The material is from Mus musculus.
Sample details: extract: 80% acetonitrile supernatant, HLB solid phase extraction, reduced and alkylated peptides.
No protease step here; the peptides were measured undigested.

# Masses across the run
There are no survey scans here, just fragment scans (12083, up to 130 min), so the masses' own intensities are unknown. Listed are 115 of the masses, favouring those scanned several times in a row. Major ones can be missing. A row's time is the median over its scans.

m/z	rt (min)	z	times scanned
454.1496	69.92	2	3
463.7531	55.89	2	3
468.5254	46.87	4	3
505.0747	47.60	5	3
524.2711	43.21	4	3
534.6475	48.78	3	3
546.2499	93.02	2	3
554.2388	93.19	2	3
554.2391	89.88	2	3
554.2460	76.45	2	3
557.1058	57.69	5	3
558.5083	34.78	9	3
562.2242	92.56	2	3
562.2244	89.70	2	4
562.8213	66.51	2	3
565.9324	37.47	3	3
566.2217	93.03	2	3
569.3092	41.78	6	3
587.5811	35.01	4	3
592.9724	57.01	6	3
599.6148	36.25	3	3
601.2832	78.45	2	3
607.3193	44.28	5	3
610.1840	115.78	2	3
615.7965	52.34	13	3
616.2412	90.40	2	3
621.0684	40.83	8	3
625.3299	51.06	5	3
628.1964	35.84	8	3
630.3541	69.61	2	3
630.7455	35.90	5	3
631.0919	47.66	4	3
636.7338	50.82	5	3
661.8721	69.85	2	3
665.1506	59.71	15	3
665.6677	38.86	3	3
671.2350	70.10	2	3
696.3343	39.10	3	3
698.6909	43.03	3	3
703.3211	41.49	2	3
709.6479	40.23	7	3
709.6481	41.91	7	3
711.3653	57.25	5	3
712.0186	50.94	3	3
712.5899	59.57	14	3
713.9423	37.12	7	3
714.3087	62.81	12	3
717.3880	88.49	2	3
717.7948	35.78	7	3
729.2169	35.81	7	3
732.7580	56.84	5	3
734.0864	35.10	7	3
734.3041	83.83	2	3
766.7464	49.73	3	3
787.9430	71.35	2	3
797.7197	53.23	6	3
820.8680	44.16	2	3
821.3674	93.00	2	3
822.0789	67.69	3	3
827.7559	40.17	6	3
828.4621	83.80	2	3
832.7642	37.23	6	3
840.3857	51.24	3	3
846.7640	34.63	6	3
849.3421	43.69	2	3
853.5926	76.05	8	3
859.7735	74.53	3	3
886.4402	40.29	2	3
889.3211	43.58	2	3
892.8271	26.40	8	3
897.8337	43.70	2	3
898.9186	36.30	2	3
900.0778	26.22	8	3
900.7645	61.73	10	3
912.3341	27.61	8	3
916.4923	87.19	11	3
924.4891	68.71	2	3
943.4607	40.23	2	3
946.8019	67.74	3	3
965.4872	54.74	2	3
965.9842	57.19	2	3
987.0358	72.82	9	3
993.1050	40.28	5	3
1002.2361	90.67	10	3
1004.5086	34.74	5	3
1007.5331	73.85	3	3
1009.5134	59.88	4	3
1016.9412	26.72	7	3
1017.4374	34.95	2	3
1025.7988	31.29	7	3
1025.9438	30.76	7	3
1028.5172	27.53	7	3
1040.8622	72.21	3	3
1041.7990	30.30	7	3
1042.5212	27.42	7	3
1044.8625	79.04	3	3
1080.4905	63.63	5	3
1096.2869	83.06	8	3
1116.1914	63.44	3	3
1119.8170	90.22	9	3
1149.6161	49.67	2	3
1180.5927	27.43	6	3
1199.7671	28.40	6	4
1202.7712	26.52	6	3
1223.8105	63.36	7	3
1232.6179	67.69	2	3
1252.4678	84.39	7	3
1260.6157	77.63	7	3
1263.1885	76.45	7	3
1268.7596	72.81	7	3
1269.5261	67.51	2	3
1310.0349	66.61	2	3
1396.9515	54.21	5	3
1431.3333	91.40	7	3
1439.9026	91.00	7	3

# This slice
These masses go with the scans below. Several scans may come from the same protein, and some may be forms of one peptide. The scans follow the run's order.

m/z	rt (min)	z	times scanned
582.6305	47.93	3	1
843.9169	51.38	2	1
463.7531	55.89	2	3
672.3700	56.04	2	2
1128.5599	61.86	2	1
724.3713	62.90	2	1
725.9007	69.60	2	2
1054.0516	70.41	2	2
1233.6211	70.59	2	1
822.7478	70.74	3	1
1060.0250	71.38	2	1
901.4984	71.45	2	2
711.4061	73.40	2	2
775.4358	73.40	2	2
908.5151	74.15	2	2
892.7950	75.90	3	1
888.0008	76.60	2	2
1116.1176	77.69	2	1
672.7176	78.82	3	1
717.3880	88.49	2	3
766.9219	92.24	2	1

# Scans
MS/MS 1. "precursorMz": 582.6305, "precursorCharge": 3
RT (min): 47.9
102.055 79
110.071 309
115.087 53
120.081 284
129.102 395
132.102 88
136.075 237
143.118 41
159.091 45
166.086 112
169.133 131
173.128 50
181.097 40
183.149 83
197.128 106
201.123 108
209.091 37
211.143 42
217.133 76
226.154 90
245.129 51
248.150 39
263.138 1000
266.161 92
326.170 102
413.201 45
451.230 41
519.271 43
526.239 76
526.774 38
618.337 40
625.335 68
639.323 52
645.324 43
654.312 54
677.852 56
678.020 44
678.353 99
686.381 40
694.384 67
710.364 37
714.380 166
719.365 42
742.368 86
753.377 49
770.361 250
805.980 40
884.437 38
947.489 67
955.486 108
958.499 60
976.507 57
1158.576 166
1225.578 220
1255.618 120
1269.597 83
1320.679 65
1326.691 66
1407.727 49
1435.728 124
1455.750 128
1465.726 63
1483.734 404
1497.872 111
Best match: HKEMPFPKYPVEPF - 98%
Assigned peaks:
Imm-E: 102.055
Imm-H: 110.071
Imm-F: 120.081
Imm-Y: 136.075
y1: 166.086
internal PV-CO: 169.133
internal PV: 197.128
internal PK: 226.154
y2-H2O: 245.129
b2-H2O: 248.150
y2: 263.138
b2: 266.161
internal PVE: 326.170
y11 3+: 451.230
b4: 526.239
b11 2+: 677.852
internal PKYPVE: 714.380
b12 2+: 742.368
b6: 770.361
y8-H2O: 958.499
y8: 976.507
b9: 1158.576
b10: 1255.618
b12-H2O: 1465.726
b12: 1483.734

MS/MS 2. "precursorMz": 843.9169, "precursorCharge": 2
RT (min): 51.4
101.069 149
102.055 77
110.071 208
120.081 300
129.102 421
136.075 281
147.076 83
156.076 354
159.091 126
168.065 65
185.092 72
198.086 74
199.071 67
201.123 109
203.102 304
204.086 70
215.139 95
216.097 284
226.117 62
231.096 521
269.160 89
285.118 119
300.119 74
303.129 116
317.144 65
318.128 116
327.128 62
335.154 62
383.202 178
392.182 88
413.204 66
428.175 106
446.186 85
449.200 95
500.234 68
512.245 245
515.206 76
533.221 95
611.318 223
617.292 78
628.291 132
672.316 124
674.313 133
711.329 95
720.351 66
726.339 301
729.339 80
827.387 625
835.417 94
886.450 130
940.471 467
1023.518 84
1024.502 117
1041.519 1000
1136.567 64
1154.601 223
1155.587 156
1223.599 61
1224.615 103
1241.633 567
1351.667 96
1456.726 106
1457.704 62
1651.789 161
Best match: TESQSLTLTDVENLH - 99%
Assigned peaks:
Imm-Q: 101.069
Imm-E: 102.055
Imm-H: 110.071
y1: 156.076
internal SQ-H2O: 198.086
internal SL: 201.123
a2: 203.102
internal LT: 215.139
internal SQ: 216.097
b2: 231.096
y2: 269.160
internal SQS-H2O: 285.118
b3-H2O: 300.119
internal SQS: 303.129
b3: 318.128
y3: 383.202
b4-H2O: 428.175
b4: 446.186
y4: 512.245
b5-H2O: 515.206
b5: 533.221
y5: 611.318
b6-H2O: 628.291
y13-NH3 2+: 720.351
y6: 726.339
b7-H2O: 729.339
y7: 827.387
y8: 940.471
y9: 1041.519
y10: 1154.601
y11-NH3: 1224.615
y11: 1241.633
y13: 1456.726

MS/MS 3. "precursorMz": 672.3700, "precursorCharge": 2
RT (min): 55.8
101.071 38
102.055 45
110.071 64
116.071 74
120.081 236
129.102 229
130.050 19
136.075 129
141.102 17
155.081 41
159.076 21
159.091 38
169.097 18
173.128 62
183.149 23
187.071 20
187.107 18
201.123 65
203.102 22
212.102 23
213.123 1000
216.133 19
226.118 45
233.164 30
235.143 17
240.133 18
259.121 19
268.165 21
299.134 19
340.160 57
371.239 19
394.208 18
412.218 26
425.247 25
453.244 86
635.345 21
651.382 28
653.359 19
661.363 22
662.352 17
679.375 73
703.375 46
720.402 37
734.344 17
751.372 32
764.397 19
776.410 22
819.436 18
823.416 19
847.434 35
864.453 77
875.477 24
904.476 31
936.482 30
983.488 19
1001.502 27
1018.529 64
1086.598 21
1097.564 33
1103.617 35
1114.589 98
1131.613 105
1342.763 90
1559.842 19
Best match: GPIPNSLPQNIPP - 99%
Assigned peaks:
Imm-Q: 101.071
y1: 116.071
b2: 155.081
internal SL-CO: 173.128
internal SL: 201.123
internal PN: 212.102
y2: 213.123
internal PQ: 226.118
b3: 268.165
internal PNS: 299.134
internal PQN: 340.160
internal IPNS: 412.218
internal LPQN: 453.244
a7: 651.382
b7-H2O: 661.363
b7-NH3: 662.352
b7: 679.375
b10-NH3: 1001.502
b10: 1018.529
a11: 1103.617
b11-NH3: 1114.589
b11: 1131.613

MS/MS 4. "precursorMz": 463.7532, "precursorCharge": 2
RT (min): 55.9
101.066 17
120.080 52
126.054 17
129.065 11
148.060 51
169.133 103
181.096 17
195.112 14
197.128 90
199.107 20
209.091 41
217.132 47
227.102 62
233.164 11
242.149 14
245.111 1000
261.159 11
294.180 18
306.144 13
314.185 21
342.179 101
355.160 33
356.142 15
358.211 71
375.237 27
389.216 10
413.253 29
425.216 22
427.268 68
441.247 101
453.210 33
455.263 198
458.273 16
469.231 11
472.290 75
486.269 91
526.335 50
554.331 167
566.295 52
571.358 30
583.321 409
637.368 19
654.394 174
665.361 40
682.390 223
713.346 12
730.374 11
Best match: VPPFLQPE - 95%
Assigned peaks:
Imm-F: 120.080
y1: 148.060
a2: 169.133
internal PP: 195.112
b2: 197.128
y2-H2O: 227.102
internal FL-CO: 233.164
internal LQ: 242.149
y2: 245.111
internal FL: 261.159
b3: 294.180
internal PPF: 342.179
y3-H2O: 355.160
y3-NH3: 356.142
internal PFL: 358.211
internal FLQ: 389.216
a4: 413.253
b4: 441.247
internal PPFL: 455.263
y4-NH3: 469.231
internal PFLQ: 486.269
a5: 526.335
b5: 554.331
internal PPFLQ: 583.321
a6: 654.394
b6-NH3: 665.361
b6: 682.390
y6-NH3: 713.346
y6: 730.374

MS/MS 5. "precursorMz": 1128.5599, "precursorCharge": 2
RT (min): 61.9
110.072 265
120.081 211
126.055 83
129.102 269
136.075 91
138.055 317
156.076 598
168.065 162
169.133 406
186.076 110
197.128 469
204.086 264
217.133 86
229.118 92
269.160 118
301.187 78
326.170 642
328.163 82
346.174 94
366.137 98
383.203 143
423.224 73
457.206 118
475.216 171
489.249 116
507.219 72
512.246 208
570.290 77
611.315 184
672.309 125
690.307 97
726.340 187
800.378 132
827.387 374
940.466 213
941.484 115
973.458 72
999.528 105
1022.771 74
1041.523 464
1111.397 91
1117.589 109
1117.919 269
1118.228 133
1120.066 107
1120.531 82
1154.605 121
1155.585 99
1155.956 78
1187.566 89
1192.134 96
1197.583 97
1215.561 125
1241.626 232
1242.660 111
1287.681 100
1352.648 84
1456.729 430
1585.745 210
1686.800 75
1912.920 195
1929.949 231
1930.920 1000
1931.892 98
Compared with scan 2, this peptide measures about 569.29 Da heavier. Shared peaks include scan 2's y5, y6, y7, y8, y9, y10, y11 and y13. Shifted by that mass: that scan's b2 to 800.378 (b7 here).
Best match: PVEPFTESQSLTLTDVENLH - 99%
Assigned peaks:
Imm-H: 110.072
Imm-F: 120.081
y1: 156.076
a2: 169.133
b2: 197.128
internal VE: 229.118
y2: 269.160
b3: 326.170
internal PFT-H2O: 328.163
internal PFT: 346.174
y3: 383.203
b4: 423.224
internal EPFT: 475.216
y4: 512.246
b5: 570.290
y5: 611.315
internal PFTESQ: 690.307
y6: 726.340
b7: 800.378
y7: 827.387
y8: 940.466
y9: 1041.523
y10: 1154.605
b11-H2O: 1197.583
y11: 1241.626
y12-NH3: 1352.648
y13: 1456.729
y14: 1585.745
y15: 1686.800
y17-H2O: 1912.920
y17: 1930.920

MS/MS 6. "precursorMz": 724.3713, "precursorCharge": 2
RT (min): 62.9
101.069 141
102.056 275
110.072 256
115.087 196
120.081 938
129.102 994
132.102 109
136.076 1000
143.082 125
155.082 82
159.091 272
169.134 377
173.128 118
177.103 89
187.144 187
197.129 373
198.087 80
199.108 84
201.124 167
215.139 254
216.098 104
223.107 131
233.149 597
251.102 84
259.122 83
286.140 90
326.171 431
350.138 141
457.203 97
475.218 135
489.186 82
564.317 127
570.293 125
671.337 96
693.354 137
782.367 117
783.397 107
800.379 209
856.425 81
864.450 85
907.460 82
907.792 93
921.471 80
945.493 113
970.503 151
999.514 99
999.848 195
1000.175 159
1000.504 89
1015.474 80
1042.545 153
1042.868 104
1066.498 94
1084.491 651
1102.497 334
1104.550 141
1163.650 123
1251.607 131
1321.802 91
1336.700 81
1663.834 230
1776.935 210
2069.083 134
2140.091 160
Against scan 5, the neutral mass is about 808.38 Da lighter. The peaks in common include that scan's b2, b3, b5 and b7. Moved by the same mass: scan 5's y9 to 233.149 (y2 here).
Best match: PVEPFTESQSLTL - 99%
Assigned peaks:
Imm-E: 102.056
Imm-F: 120.081
y1: 132.102
a2: 169.134
b2: 197.129
y2-H2O: 215.139
y2: 233.149
b3: 326.171
internal EPFT: 475.218
b5: 570.293
b6: 671.337
b7-H2O: 782.367
b7: 800.379
b9: 1015.474
b10-H2O: 1084.491
b10: 1102.497
y10-H2O: 1104.550
y11: 1251.607

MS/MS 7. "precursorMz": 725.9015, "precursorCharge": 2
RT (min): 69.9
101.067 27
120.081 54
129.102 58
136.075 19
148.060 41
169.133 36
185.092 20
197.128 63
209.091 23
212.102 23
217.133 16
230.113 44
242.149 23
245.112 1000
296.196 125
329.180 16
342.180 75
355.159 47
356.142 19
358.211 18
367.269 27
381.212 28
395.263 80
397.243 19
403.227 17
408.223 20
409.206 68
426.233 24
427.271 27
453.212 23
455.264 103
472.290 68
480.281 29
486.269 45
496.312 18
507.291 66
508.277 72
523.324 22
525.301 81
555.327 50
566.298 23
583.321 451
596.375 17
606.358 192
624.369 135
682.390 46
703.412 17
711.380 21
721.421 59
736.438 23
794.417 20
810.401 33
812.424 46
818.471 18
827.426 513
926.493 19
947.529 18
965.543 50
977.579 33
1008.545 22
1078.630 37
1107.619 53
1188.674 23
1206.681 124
Compared with scan 4, this peptide measures about 524.30 Da heavier. Shared peaks include scan 4's y1 and y2. Moved by the same mass: scan 4's b2 to 721.421 (b7 here), b3 to 818.471 (b8 here), b4 to 965.543 (b9 here), b5 to 1078.630 (b10 here), b6 to 1206.681 (b11 here).
Best match: QTPVVVPPFLQPE - 99%
Assigned peaks:
Imm-F: 120.081
y1: 148.060
internal PV-CO: 169.133
internal PV: 197.128
b2-H2O: 212.102
b2: 230.113
internal LQ: 242.149
y2: 245.112
internal PVV: 296.196
internal PPF: 342.180
y3-H2O: 355.159
y3-NH3: 356.142
internal PFL: 358.211
internal PVVV: 395.263
internal TPVV: 397.243
b4-H2O: 408.223
b4-NH3: 409.206
b4: 426.233
internal PPFL: 455.264
internal PFLQ: 486.269
b5-H2O: 507.291
b5-NH3: 508.277
b5: 525.301
internal PPFLQ: 583.321
a6: 596.375
b6-H2O: 606.358
b6: 624.369
b7-H2O: 703.412
b7: 721.421
y7-NH3: 810.401
b8: 818.471
y7: 827.426
y8: 926.493
b9-H2O: 947.529
b9: 965.543
b10: 1078.630
b11-H2O: 1188.674
b11: 1206.681

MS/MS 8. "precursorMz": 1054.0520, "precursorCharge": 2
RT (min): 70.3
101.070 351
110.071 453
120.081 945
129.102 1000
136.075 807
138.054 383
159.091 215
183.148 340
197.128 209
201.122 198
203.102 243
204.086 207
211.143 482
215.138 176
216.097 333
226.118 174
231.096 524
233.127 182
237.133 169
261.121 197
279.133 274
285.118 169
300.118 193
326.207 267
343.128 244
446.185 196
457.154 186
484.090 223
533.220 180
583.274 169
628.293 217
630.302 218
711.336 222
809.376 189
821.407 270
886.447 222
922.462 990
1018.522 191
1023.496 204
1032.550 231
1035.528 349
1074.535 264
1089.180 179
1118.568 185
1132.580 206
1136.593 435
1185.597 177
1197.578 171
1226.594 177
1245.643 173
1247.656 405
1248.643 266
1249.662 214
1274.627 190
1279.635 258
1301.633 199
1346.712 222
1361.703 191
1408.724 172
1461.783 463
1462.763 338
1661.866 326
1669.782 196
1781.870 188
Relative to scan 2, this peptide measures about 420.27 Da heavier. Recurring here: scan 2's b2, b4 and b5. Moved by the same mass: that scan's y7 to 1247.656 (y11 here), y9 to 1461.783 (y13 here).
Best match: TESQSLTLTDVENLHLPLP - 90%
Assigned peaks:
Imm-Q: 101.070
Imm-H: 110.071
a2: 203.102
y2-H2O: 211.143
b2: 231.096
b3-H2O: 300.118
y3: 326.207
b4: 446.185
b5: 533.220
b6-H2O: 628.293
y11: 1247.656
y13: 1461.783
b16: 1781.870

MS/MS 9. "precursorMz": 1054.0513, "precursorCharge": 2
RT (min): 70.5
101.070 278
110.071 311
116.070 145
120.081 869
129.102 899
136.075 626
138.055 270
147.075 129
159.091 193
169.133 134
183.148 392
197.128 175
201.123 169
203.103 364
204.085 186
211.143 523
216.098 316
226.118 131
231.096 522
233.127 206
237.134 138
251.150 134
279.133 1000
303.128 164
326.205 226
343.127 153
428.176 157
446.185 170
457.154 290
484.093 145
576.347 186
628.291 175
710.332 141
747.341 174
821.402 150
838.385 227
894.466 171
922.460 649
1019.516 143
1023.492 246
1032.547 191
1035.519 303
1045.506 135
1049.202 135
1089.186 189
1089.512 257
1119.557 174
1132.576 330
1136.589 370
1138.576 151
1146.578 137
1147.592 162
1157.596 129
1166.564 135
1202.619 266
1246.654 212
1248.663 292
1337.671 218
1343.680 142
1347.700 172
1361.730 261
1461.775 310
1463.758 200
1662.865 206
The same precursor as scan 8 and at about the same time. Shared peaks include that scan's b2, b4, y3 and y13.
Best match: TESQSLTLTDVENLHLPLP - 90%
Assigned peaks:
Imm-Q: 101.070
Imm-H: 110.071
y1: 116.070
a2: 203.103
y2-H2O: 211.143
b2: 231.096
y3: 326.205
b4-H2O: 428.176
b4: 446.185
y5: 576.347
b6-H2O: 628.291
b7: 747.341
y13: 1461.775

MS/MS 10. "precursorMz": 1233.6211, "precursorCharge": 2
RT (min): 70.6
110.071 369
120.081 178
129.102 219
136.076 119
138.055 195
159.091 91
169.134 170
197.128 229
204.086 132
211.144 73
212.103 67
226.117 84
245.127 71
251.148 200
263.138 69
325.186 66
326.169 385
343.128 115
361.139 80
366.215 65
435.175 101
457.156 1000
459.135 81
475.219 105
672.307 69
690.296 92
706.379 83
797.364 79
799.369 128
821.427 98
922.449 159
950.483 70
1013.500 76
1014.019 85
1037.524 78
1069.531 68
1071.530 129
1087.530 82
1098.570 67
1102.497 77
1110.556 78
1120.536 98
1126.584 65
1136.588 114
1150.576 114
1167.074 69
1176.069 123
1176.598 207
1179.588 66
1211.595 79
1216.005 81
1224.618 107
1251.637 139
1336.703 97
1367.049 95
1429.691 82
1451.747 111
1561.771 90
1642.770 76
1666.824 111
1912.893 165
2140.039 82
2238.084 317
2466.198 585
Relative to scan 5, the neutral mass is about 210.12 Da heavier. Shared peaks include that scan's b2 and b3. Moved by the same mass: that scan's y7 to 1037.524 (y9 here), y9 to 1251.637 (y11 here), y11 to 1451.747 (y13 here), y13 to 1666.824 (y15 here).
Best match: PVEPFTESQSLTLTDVENLHLP - 90%
Assigned peaks:
Imm-H: 110.071
Imm-F: 120.081
a2: 169.134
b2: 197.128
y2-H2O: 211.144
b3: 326.169
y3: 366.215
internal EPFT: 475.219
y18-H2O 2+: 1013.500
y18-NH3 2+: 1014.019
y9: 1037.524
b10: 1102.497
b20-H2O 2+: 1110.556
b21-H2O 2+: 1167.074
b21 2+: 1176.069
y21-NH3 2+: 1176.598
precursor-H2O 2+: 1224.618
y11: 1251.637
b13: 1429.691
y13: 1451.747
y15: 1666.824
b20: 2238.084

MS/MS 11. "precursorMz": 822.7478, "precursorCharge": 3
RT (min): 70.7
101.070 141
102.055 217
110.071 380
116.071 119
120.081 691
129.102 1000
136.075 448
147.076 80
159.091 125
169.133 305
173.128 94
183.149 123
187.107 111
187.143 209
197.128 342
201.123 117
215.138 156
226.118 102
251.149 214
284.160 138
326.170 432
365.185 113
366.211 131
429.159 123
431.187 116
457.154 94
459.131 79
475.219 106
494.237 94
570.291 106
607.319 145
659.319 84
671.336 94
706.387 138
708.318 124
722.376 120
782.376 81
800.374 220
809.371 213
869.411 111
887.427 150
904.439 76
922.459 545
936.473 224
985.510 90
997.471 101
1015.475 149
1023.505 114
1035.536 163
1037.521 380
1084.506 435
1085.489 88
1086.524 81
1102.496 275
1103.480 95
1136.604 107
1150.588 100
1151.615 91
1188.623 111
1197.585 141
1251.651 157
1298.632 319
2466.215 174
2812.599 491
Same neutral mass as scan 10, in a different charge state and at about the same time. Shared peaks include that scan's b2, b3, b10, y3, y9 and y11.
Best match: PVEPFTESQSLTLTDVENLHLP - 90%
Assigned peaks:
Imm-Q: 101.070
Imm-E: 102.055
Imm-H: 110.071
y1: 116.071
Imm-F: 120.081
a2: 169.133
internal SL-CO: 173.128
internal LT-CO: 187.143
b2: 197.128
internal SL: 201.123
internal LT: 215.138
internal LH: 251.149
b3: 326.170
y3: 366.211
internal EPFT: 475.219
internal ENLH: 494.237
b5: 570.291
b6: 671.336
y6: 722.376
b7-H2O: 782.376
b7: 800.374
b8-H2O: 869.411
y8: 936.473
b9-H2O: 997.471
b9: 1015.475
y9: 1037.521
b10-H2O: 1084.506
b10-NH3: 1085.489
b10: 1102.496
y10: 1150.588
b11-H2O: 1197.585
y11: 1251.651
b12-H2O: 1298.632
precursor: 2466.215

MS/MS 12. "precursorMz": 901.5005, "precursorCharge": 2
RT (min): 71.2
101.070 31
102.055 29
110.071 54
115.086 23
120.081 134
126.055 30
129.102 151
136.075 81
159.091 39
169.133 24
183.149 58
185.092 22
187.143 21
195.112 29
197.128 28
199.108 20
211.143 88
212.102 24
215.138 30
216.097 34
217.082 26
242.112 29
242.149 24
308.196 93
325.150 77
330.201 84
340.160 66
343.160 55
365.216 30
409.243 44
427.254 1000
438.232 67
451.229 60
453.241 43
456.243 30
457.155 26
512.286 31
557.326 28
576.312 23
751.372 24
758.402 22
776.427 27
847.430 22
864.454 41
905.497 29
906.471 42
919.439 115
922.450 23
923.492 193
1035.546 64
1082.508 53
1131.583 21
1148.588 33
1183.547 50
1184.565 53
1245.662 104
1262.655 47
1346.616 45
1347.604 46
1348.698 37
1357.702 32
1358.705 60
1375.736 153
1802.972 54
Best match: FPGPIPNSLPQNIPPLT - 90%
Assigned peaks:
Imm-Q: 101.070
y1-H2O: 102.055
Imm-F: 120.081
internal PI-CO: 183.149
internal PP: 195.112
internal PI: 211.143
internal PN: 212.102
y2-H2O: 215.138
internal PIP: 308.196
y3: 330.201
internal PQN: 340.160
internal PGPI: 365.216
y4-H2O: 409.243
y4: 427.254
internal LPQN: 453.241
b5: 512.286
internal PGPIPN: 576.312
b9-H2O: 905.497
b9-NH3: 906.471
b9: 923.492
b11-NH3: 1131.583
b11: 1148.588
b12: 1262.655
b13-H2O: 1357.702
b13-NH3: 1358.705
b13: 1375.736

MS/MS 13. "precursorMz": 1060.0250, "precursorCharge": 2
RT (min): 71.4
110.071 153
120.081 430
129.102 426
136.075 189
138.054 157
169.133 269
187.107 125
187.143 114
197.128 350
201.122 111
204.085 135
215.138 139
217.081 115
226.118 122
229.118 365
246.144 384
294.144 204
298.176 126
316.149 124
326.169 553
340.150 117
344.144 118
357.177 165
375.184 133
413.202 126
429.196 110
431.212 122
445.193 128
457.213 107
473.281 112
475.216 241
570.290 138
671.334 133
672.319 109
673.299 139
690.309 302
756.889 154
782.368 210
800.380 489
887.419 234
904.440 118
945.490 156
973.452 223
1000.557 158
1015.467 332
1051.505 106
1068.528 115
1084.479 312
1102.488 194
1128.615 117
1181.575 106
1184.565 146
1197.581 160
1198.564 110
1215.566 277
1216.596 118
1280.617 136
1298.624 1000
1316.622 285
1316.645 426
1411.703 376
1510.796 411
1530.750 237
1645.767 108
Relative to scan 5, the neutral mass is about 137.07 Da lighter. The peaks in common include scan 5's b2, b3, b5 and b7. Moved by the same mass: scan 5's y4 to 375.184 (y3 here), y9 to 904.440 (y8 here).
Best match: PVEPFTESQSLTLTDVENL - 99%
Assigned peaks:
Imm-F: 120.081
a2: 169.133
internal LT-CO: 187.143
b2: 197.128
internal SL: 201.122
internal LT: 215.138
internal ES: 217.081
y2-NH3: 229.118
y2: 246.144
a3: 298.176
internal TDV: 316.149
b3: 326.169
internal DVE: 344.144
y3-H2O: 357.177
y3: 375.184
internal TLTD: 431.212
internal TDVE: 445.193
internal EPFT: 475.216
b5: 570.290
b6: 671.334
y6-H2O: 672.319
y6-NH3: 673.299
internal PFTESQ: 690.309
b7-H2O: 782.368
b7: 800.380
b8: 887.419
y8: 904.440
b9: 1015.467
precursor-NH3 2+: 1051.505
b10-H2O: 1084.479
b10: 1102.488
b11-H2O: 1197.581
b11-NH3: 1198.564
b11: 1215.566
b12-H2O: 1298.624
b12: 1316.645
b13-H2O: 1411.703
b14: 1530.750
b15: 1645.767

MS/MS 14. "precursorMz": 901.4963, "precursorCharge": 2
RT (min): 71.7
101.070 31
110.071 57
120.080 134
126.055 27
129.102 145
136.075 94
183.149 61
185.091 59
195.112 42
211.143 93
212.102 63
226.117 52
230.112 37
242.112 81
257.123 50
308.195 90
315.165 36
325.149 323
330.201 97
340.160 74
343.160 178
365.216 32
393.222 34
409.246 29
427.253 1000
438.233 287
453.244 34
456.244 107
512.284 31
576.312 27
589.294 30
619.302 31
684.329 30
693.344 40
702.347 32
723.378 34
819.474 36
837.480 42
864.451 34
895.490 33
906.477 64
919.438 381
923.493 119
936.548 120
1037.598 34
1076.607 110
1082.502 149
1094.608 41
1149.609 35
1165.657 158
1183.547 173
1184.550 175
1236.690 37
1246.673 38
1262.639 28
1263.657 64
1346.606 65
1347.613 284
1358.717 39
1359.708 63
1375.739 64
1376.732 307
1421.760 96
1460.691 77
Same precursor as scan 12. Shared peaks include that scan's b5, b9, b12, b13, y3 and y4.
Best match: FPGPIPNSLPQNIPPLT - 90%
Assigned peaks:
Imm-Q: 101.070
Imm-F: 120.080
internal PIP: 308.195
internal NSL: 315.165
y3: 330.201
internal PQN: 340.160
internal PGPI: 365.216
y4-H2O: 409.246
y4: 427.253
internal LPQN: 453.244
b5: 512.284
internal PGPIPN: 576.312
b7: 723.378
b9: 923.493
b12: 1262.639
b13: 1375.739

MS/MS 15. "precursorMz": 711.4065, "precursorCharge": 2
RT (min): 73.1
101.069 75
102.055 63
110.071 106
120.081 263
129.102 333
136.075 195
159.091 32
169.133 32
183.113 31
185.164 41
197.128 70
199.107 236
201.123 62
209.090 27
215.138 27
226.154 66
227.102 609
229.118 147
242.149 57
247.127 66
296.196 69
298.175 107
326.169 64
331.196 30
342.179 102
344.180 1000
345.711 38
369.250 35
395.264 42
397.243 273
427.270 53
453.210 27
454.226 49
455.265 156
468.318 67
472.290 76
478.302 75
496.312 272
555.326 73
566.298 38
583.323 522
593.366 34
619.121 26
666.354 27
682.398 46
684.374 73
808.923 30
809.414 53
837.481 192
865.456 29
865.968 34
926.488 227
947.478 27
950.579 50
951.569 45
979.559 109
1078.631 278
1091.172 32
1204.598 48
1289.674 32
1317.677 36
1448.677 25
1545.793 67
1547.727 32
Best match: TPVVVPPFLQPEV - 99%
Assigned peaks:
Imm-Q: 101.069
Imm-E: 102.055
Imm-F: 120.081
internal PV-CO: 169.133
internal PV: 197.128
b2: 199.107
internal PE-H2O: 209.090
internal PE: 227.102
y2-H2O: 229.118
internal LQ: 242.149
y2: 247.127
internal PVV: 296.196
b3: 298.175
y3-H2O: 326.169
internal PPF: 342.179
y3: 344.180
a4: 369.250
internal PVVV: 395.264
b4: 397.243
y4-H2O: 454.226
internal PPFL: 455.265
a5: 468.318
b5-H2O: 478.302
b5: 496.312
internal PPFLQ: 583.323
b6: 593.366
b8: 837.481
y8: 926.488
b9: 950.579
b10: 1078.631

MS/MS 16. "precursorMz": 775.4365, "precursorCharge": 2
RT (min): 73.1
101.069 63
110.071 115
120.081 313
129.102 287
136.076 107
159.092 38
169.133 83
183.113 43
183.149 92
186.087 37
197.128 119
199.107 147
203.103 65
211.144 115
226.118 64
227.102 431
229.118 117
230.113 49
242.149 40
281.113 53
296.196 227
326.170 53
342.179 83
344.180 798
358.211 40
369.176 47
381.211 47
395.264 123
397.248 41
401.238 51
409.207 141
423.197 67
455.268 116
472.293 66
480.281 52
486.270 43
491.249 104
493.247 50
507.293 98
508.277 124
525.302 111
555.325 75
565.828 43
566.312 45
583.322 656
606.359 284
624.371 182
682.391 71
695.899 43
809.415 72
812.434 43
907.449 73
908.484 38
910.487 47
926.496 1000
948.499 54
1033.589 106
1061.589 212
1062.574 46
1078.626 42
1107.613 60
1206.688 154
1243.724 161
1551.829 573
Against scan 7, this peptide measures about 99.07 Da heavier. Recurring here: scan 7's b2, b5, b6, b10 and b11. Shifted by that mass: scan 7's y2 to 344.180 (y3 here), y7 to 926.496 (y8 here).
Best match: QTPVVVPPFLQPEV - 90%
Assigned peaks:
a1: 101.069
Imm-F: 120.081
internal PV-CO: 169.133
internal PV: 197.128
internal TP: 199.107
internal QP: 226.118
internal PE: 227.102
y2-H2O: 229.118
b2: 230.113
internal LQ: 242.149
internal PVV: 296.196
y3-H2O: 326.170
internal PPF: 342.179
y3: 344.180
internal PFL: 358.211
internal PVVV: 395.264
b4-NH3: 409.207
internal PPFL: 455.268
internal PFLQ: 486.270
b5-H2O: 507.293
b5-NH3: 508.277
b5: 525.302
internal PPFLQ: 583.322
b6-H2O: 606.359
b6: 624.371
y8-H2O: 908.484
y8: 926.496
b10: 1078.626
y10-NH3: 1107.613
b11: 1206.688

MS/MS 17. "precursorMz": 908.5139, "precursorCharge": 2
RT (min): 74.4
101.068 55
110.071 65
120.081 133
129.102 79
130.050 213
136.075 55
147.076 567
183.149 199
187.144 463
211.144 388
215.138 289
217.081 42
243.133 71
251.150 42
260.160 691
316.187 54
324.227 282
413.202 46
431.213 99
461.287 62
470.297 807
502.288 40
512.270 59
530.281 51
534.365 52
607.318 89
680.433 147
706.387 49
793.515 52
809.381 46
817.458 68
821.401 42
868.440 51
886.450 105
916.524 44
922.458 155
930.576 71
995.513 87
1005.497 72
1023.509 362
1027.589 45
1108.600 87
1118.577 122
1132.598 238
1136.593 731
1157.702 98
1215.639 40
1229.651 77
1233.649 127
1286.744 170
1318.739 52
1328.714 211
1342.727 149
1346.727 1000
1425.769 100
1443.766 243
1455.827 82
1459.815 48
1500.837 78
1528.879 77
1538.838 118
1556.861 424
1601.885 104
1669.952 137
Best match: TLTDVENLHLPLPLLQ - 99%
Assigned peaks:
Imm-H: 110.071
y1-NH3: 130.050
y1: 147.076
internal LP-CO: 183.149
a2: 187.144
internal LP: 211.144
b2: 215.138
internal TD: 217.081
y2-NH3: 243.133
internal LH: 251.150
y2: 260.160
b3: 316.187
internal LPL: 324.227
b4-H2O: 413.202
b4: 431.213
internal LHLP: 461.287
y4: 470.297
a5: 502.288
b5-H2O: 512.270
b5: 530.281
internal PLPLL: 534.365
y6: 680.433
y7: 793.515
b8-H2O: 868.440
b8: 886.450
y8: 930.576
a9: 995.513
b9-H2O: 1005.497
b9: 1023.509
a10: 1108.600
b10-H2O: 1118.577
b10: 1136.593
y10: 1157.702
b11-H2O: 1215.639
b11: 1233.649
y11: 1286.744
a12: 1318.739
b12-H2O: 1328.714
b12: 1346.727
b13-H2O: 1425.769
y13: 1500.837
a14: 1528.879
b14: 1556.861
y14: 1601.885
b15: 1669.952

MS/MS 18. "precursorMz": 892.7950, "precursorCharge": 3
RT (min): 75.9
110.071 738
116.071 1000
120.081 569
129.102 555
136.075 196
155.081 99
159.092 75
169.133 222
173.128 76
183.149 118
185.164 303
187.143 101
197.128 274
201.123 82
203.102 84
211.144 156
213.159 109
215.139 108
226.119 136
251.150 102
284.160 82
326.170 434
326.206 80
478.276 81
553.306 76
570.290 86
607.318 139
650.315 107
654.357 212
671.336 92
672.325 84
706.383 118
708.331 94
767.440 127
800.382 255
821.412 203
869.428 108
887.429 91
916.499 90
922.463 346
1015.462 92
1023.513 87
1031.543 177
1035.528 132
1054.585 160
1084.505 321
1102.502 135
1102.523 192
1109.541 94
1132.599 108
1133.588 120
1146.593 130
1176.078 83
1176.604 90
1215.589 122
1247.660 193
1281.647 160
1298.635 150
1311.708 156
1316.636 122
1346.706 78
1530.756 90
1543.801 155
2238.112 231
Relative to scan 10, this peptide measures about 210.14 Da heavier. The peaks in common include scan 10's b2, b3, b10, b20 and b21 2+. Shifted by that mass: scan 10's y9 to 1247.660 (y11 here).
Best match: PVEPFTESQSLTLTDVENLHLPLP - 99%
Assigned peaks:
Imm-H: 110.071
y1: 116.071
Imm-F: 120.081
a2: 169.133
internal SL-CO: 173.128
internal LT-CO: 187.143
b2: 197.128
internal SL: 201.123
y2-H2O: 211.144
internal LT: 215.139
internal LH: 251.150
b3: 326.170
y3: 326.206
internal NLHL: 478.276
b5: 570.290
b6: 671.336
b7: 800.382
b9: 1015.462
b10-H2O: 1084.505
b10: 1102.502
b21 2+: 1176.078
b11: 1215.589
y11: 1247.660
y23-NH3 2+: 1281.647
b12-H2O: 1298.635
b12: 1316.636
b14: 1530.756
b20: 2238.112

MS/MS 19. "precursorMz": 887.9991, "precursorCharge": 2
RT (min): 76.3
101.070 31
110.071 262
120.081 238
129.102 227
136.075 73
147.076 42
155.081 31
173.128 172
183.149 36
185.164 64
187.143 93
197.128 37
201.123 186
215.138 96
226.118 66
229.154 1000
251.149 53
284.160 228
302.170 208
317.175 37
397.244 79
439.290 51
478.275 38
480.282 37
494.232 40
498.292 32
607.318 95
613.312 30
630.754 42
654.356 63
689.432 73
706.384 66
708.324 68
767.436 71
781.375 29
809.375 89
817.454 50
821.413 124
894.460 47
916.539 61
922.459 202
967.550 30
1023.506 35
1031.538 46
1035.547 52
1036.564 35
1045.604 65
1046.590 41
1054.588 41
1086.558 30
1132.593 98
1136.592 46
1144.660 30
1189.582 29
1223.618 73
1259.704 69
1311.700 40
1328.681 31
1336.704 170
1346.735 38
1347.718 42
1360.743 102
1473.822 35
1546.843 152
Best match: SLTLTDVENLHLPLPL - 99%
Assigned peaks:
Imm-H: 110.071
a2: 173.128
internal LT-CO: 187.143
internal LT-H2O: 197.128
b2: 201.123
internal LT: 215.138
y2: 229.154
internal LH: 251.149
b3-H2O: 284.160
b3: 302.170
b4-H2O: 397.244
y4: 439.290
internal NLHL: 478.275
internal ENLH: 494.232
b5-H2O: 498.292
b6-H2O: 613.312
y6: 689.432
y9: 1045.604
b10: 1086.558
y10: 1144.660
b11: 1223.618
y11: 1259.704
b12: 1336.704
y12: 1360.743
y13: 1473.822
b14: 1546.843

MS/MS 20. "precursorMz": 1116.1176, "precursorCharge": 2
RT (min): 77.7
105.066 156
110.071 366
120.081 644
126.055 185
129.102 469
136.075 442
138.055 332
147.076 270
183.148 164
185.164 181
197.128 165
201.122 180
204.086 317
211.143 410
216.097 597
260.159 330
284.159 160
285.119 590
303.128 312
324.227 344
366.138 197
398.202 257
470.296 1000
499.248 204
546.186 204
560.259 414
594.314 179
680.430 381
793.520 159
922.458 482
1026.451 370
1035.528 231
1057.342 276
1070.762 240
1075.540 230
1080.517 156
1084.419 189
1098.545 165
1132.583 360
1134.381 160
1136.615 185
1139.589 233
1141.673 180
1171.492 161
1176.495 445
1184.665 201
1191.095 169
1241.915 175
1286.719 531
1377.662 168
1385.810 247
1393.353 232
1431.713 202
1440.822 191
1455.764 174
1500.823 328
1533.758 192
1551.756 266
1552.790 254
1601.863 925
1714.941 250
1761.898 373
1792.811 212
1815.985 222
Relative to scan 17, the neutral mass is about 415.21 Da heavier. The peaks in common include that scan's y1, y2, y4, y6, y7, y11, y13 and y14. Moved by the same mass: that scan's b12 to 1761.898 (b16 here).
Best match: SQSLTLTDVENLHLPLPLLQ - 99%
Assigned peaks:
Imm-H: 110.071
y1: 147.076
b2: 216.097
y2: 260.159
b3-H2O: 285.119
b3: 303.128
internal LPL: 324.227
b4-H2O: 398.202
y4: 470.296
b5-H2O: 499.248
y6: 680.430
y7: 793.520
y11: 1286.719
y12: 1385.810
y13: 1500.823
b14-H2O: 1533.758
y14: 1601.863
y15: 1714.941
b16: 1761.898
y16: 1815.985

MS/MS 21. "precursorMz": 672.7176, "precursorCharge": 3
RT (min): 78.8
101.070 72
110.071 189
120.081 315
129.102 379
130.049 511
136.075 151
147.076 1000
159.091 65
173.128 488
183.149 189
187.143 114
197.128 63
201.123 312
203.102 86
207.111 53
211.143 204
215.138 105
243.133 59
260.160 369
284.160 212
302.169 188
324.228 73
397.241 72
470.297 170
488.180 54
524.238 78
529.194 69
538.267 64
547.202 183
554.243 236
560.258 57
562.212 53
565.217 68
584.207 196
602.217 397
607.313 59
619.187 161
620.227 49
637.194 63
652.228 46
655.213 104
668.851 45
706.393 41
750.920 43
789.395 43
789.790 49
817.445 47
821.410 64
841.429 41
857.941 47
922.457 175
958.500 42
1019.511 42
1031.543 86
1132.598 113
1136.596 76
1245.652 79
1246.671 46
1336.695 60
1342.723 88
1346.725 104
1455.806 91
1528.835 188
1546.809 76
Relative to scan 17, this peptide measures about 200.12 Da heavier. The peaks in common include scan 17's y1, y2 and y4. Shifted by that mass: scan 17's b10 to 1336.695 (b12 here).
Best match: SLTLTDVENLHLPLPLLQ - 90%
Assigned peaks:
Imm-Q: 101.070
Imm-H: 110.071
y1-NH3: 130.049
y1: 147.076
a2: 173.128
internal LP-CO: 183.149
internal LT-CO: 187.143
internal LT-H2O: 197.128
b2: 201.123
internal LP: 211.143
internal LT: 215.138
y2-NH3: 243.133
y2: 260.160
b3-H2O: 284.160
b3: 302.169
internal LPL: 324.228
b4-H2O: 397.241
y4: 470.297
b12 2+: 668.851
y13 2+: 750.920
b8-H2O: 841.429
b12: 1336.695
b14-H2O: 1528.835

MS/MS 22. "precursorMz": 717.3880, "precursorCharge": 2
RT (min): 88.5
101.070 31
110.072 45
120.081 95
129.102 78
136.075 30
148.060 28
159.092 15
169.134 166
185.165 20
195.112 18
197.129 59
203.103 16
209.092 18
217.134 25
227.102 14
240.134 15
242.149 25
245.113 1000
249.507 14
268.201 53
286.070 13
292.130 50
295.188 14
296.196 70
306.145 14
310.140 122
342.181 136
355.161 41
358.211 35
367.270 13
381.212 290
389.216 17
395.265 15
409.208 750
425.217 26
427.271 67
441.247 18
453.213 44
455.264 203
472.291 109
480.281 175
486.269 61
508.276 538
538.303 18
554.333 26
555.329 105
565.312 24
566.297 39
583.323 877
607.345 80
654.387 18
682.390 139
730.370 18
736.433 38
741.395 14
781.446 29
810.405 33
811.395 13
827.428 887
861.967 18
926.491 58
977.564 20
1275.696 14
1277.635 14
Compared with scan 7, the neutral mass is about 17.03 Da lighter. Recurring here: that scan's y1, y2, y7 and y8. Moved by the same mass: scan 7's b4 to 409.208, b5 to 508.276, b6 to 607.345.
Best match: [-17.0265]-QTPVVVPPFLQPE - 99%
Assigned peaks:
Imm-Q: 101.070
Imm-F: 120.081
y1: 148.060
internal PV-CO: 169.134
internal PP: 195.112
internal PV: 197.129
y2-H2O: 227.102
internal LQ: 242.149
y2: 245.113
b3-H2O: 292.130
internal PVV: 296.196
b3: 310.140
internal PPF: 342.181
y3-H2O: 355.161
internal PFL: 358.211
a4: 381.212
internal FLQ: 389.216
internal PVVV: 395.265
b4: 409.208
internal VPPF: 441.247
internal PPFL: 455.264
a5: 480.281
internal PFLQ: 486.269
b5: 508.276
internal PPFLQ: 583.323
b6: 607.345
y6: 730.370
y7-NH3: 810.405
y7: 827.428
y8: 926.491

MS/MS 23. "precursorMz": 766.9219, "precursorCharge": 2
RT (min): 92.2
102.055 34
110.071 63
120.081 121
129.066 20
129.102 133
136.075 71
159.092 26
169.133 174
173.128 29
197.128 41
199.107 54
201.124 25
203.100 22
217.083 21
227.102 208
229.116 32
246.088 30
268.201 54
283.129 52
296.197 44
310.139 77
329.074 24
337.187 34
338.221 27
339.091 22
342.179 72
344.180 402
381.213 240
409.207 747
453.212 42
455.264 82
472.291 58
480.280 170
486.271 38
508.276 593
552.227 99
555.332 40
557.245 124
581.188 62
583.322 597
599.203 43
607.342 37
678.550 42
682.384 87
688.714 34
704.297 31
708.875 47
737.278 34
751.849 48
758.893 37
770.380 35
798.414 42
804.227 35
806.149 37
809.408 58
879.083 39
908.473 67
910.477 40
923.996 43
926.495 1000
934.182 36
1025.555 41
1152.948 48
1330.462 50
Compared with scan 16, this peptide measures about 17.03 Da lighter. The peaks in common include that scan's y3 and y8. Shifted by that mass: scan 16's b5 to 508.276, b6 to 607.342.
Best match: [-17.0265]-QTPVVVPPFLQPEV - 90%
Assigned peaks:
Imm-E: 102.055
Imm-F: 120.081
internal PV-CO: 169.133
internal PV: 197.128
internal TP: 199.107
internal PE: 227.102
y2-H2O: 229.116
internal PVV: 296.197
b3: 310.139
internal PPF: 342.179
y3: 344.180
a4: 381.213
b4: 409.207
internal PPFL: 455.264
a5: 480.280
internal PFLQ: 486.271
b5: 508.276
internal PPFLQ: 583.322
b6: 607.342
y8: 926.495
y9: 1025.555

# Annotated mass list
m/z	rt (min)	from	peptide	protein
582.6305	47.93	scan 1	HKEMPFPKYPVEPF	CSN2 of Bos taurus, a contaminant
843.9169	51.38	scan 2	TESQSLTLTDVENLH	CSN2 of Bos taurus, a contaminant
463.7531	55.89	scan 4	VPPFLQPE	CSN2 of Bos taurus, a contaminant
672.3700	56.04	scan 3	GPIPNSLPQNIPP	CSN2 of Bos taurus, a contaminant
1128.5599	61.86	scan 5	PVEPFTESQSLTLTDVENLH	CSN2 of Bos taurus, a contaminant
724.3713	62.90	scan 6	PVEPFTESQSLTL	CSN2 of Bos taurus, a contaminant
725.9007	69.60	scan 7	QTPVVVPPFLQPE	CSN2 of Bos taurus, a contaminant
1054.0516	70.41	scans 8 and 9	TESQSLTLTDVENLHLPLP	CSN2 of Bos taurus, a contaminant
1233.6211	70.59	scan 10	PVEPFTESQSLTLTDVENLHLP	CSN2 of Bos taurus, a contaminant
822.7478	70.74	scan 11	PVEPFTESQSLTLTDVENLHLP	CSN2 of Bos taurus, a contaminant
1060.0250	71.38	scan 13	PVEPFTESQSLTLTDVENL	CSN2 of Bos taurus, a contaminant
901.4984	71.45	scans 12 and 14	FPGPIPNSLPQNIPPLT	CSN2 of Bos taurus, a contaminant
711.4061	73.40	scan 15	TPVVVPPFLQPEV	CSN2 of Bos taurus, a contaminant
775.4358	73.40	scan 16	QTPVVVPPFLQPEV	CSN2 of Bos taurus, a contaminant
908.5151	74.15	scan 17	TLTDVENLHLPLPLLQ	CSN2 of Bos taurus, a contaminant
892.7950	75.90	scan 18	PVEPFTESQSLTLTDVENLHLPLP	CSN2 of Bos taurus, a contaminant
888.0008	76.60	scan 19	SLTLTDVENLHLPLPL	CSN2 of Bos taurus, a contaminant
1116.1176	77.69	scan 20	SQSLTLTDVENLHLPLPLLQ	CSN2 of Bos taurus, a contaminant
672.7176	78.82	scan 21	SLTLTDVENLHLPLPLLQ	CSN2 of Bos taurus, a contaminant
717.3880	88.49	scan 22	[-17.0265]-QTPVVVPPFLQPE	CSN2 of Bos taurus, a contaminant
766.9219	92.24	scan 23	[-17.0265]-QTPVVVPPFLQPEV	CSN2 of Bos taurus, a contaminant

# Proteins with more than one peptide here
- Scans 1, 2, 3, 4, 5, 6, 7, 8, 9, 10, 11, 12, 13, 14, 15, 16, 17, 18, 19, 20, 21, 22 and 23: 18 peptides of Beta-casein (CSN2, P02666, Bos taurus), a common contaminant. These scans cover residues 77-107 and 121-156 of its 224 residues.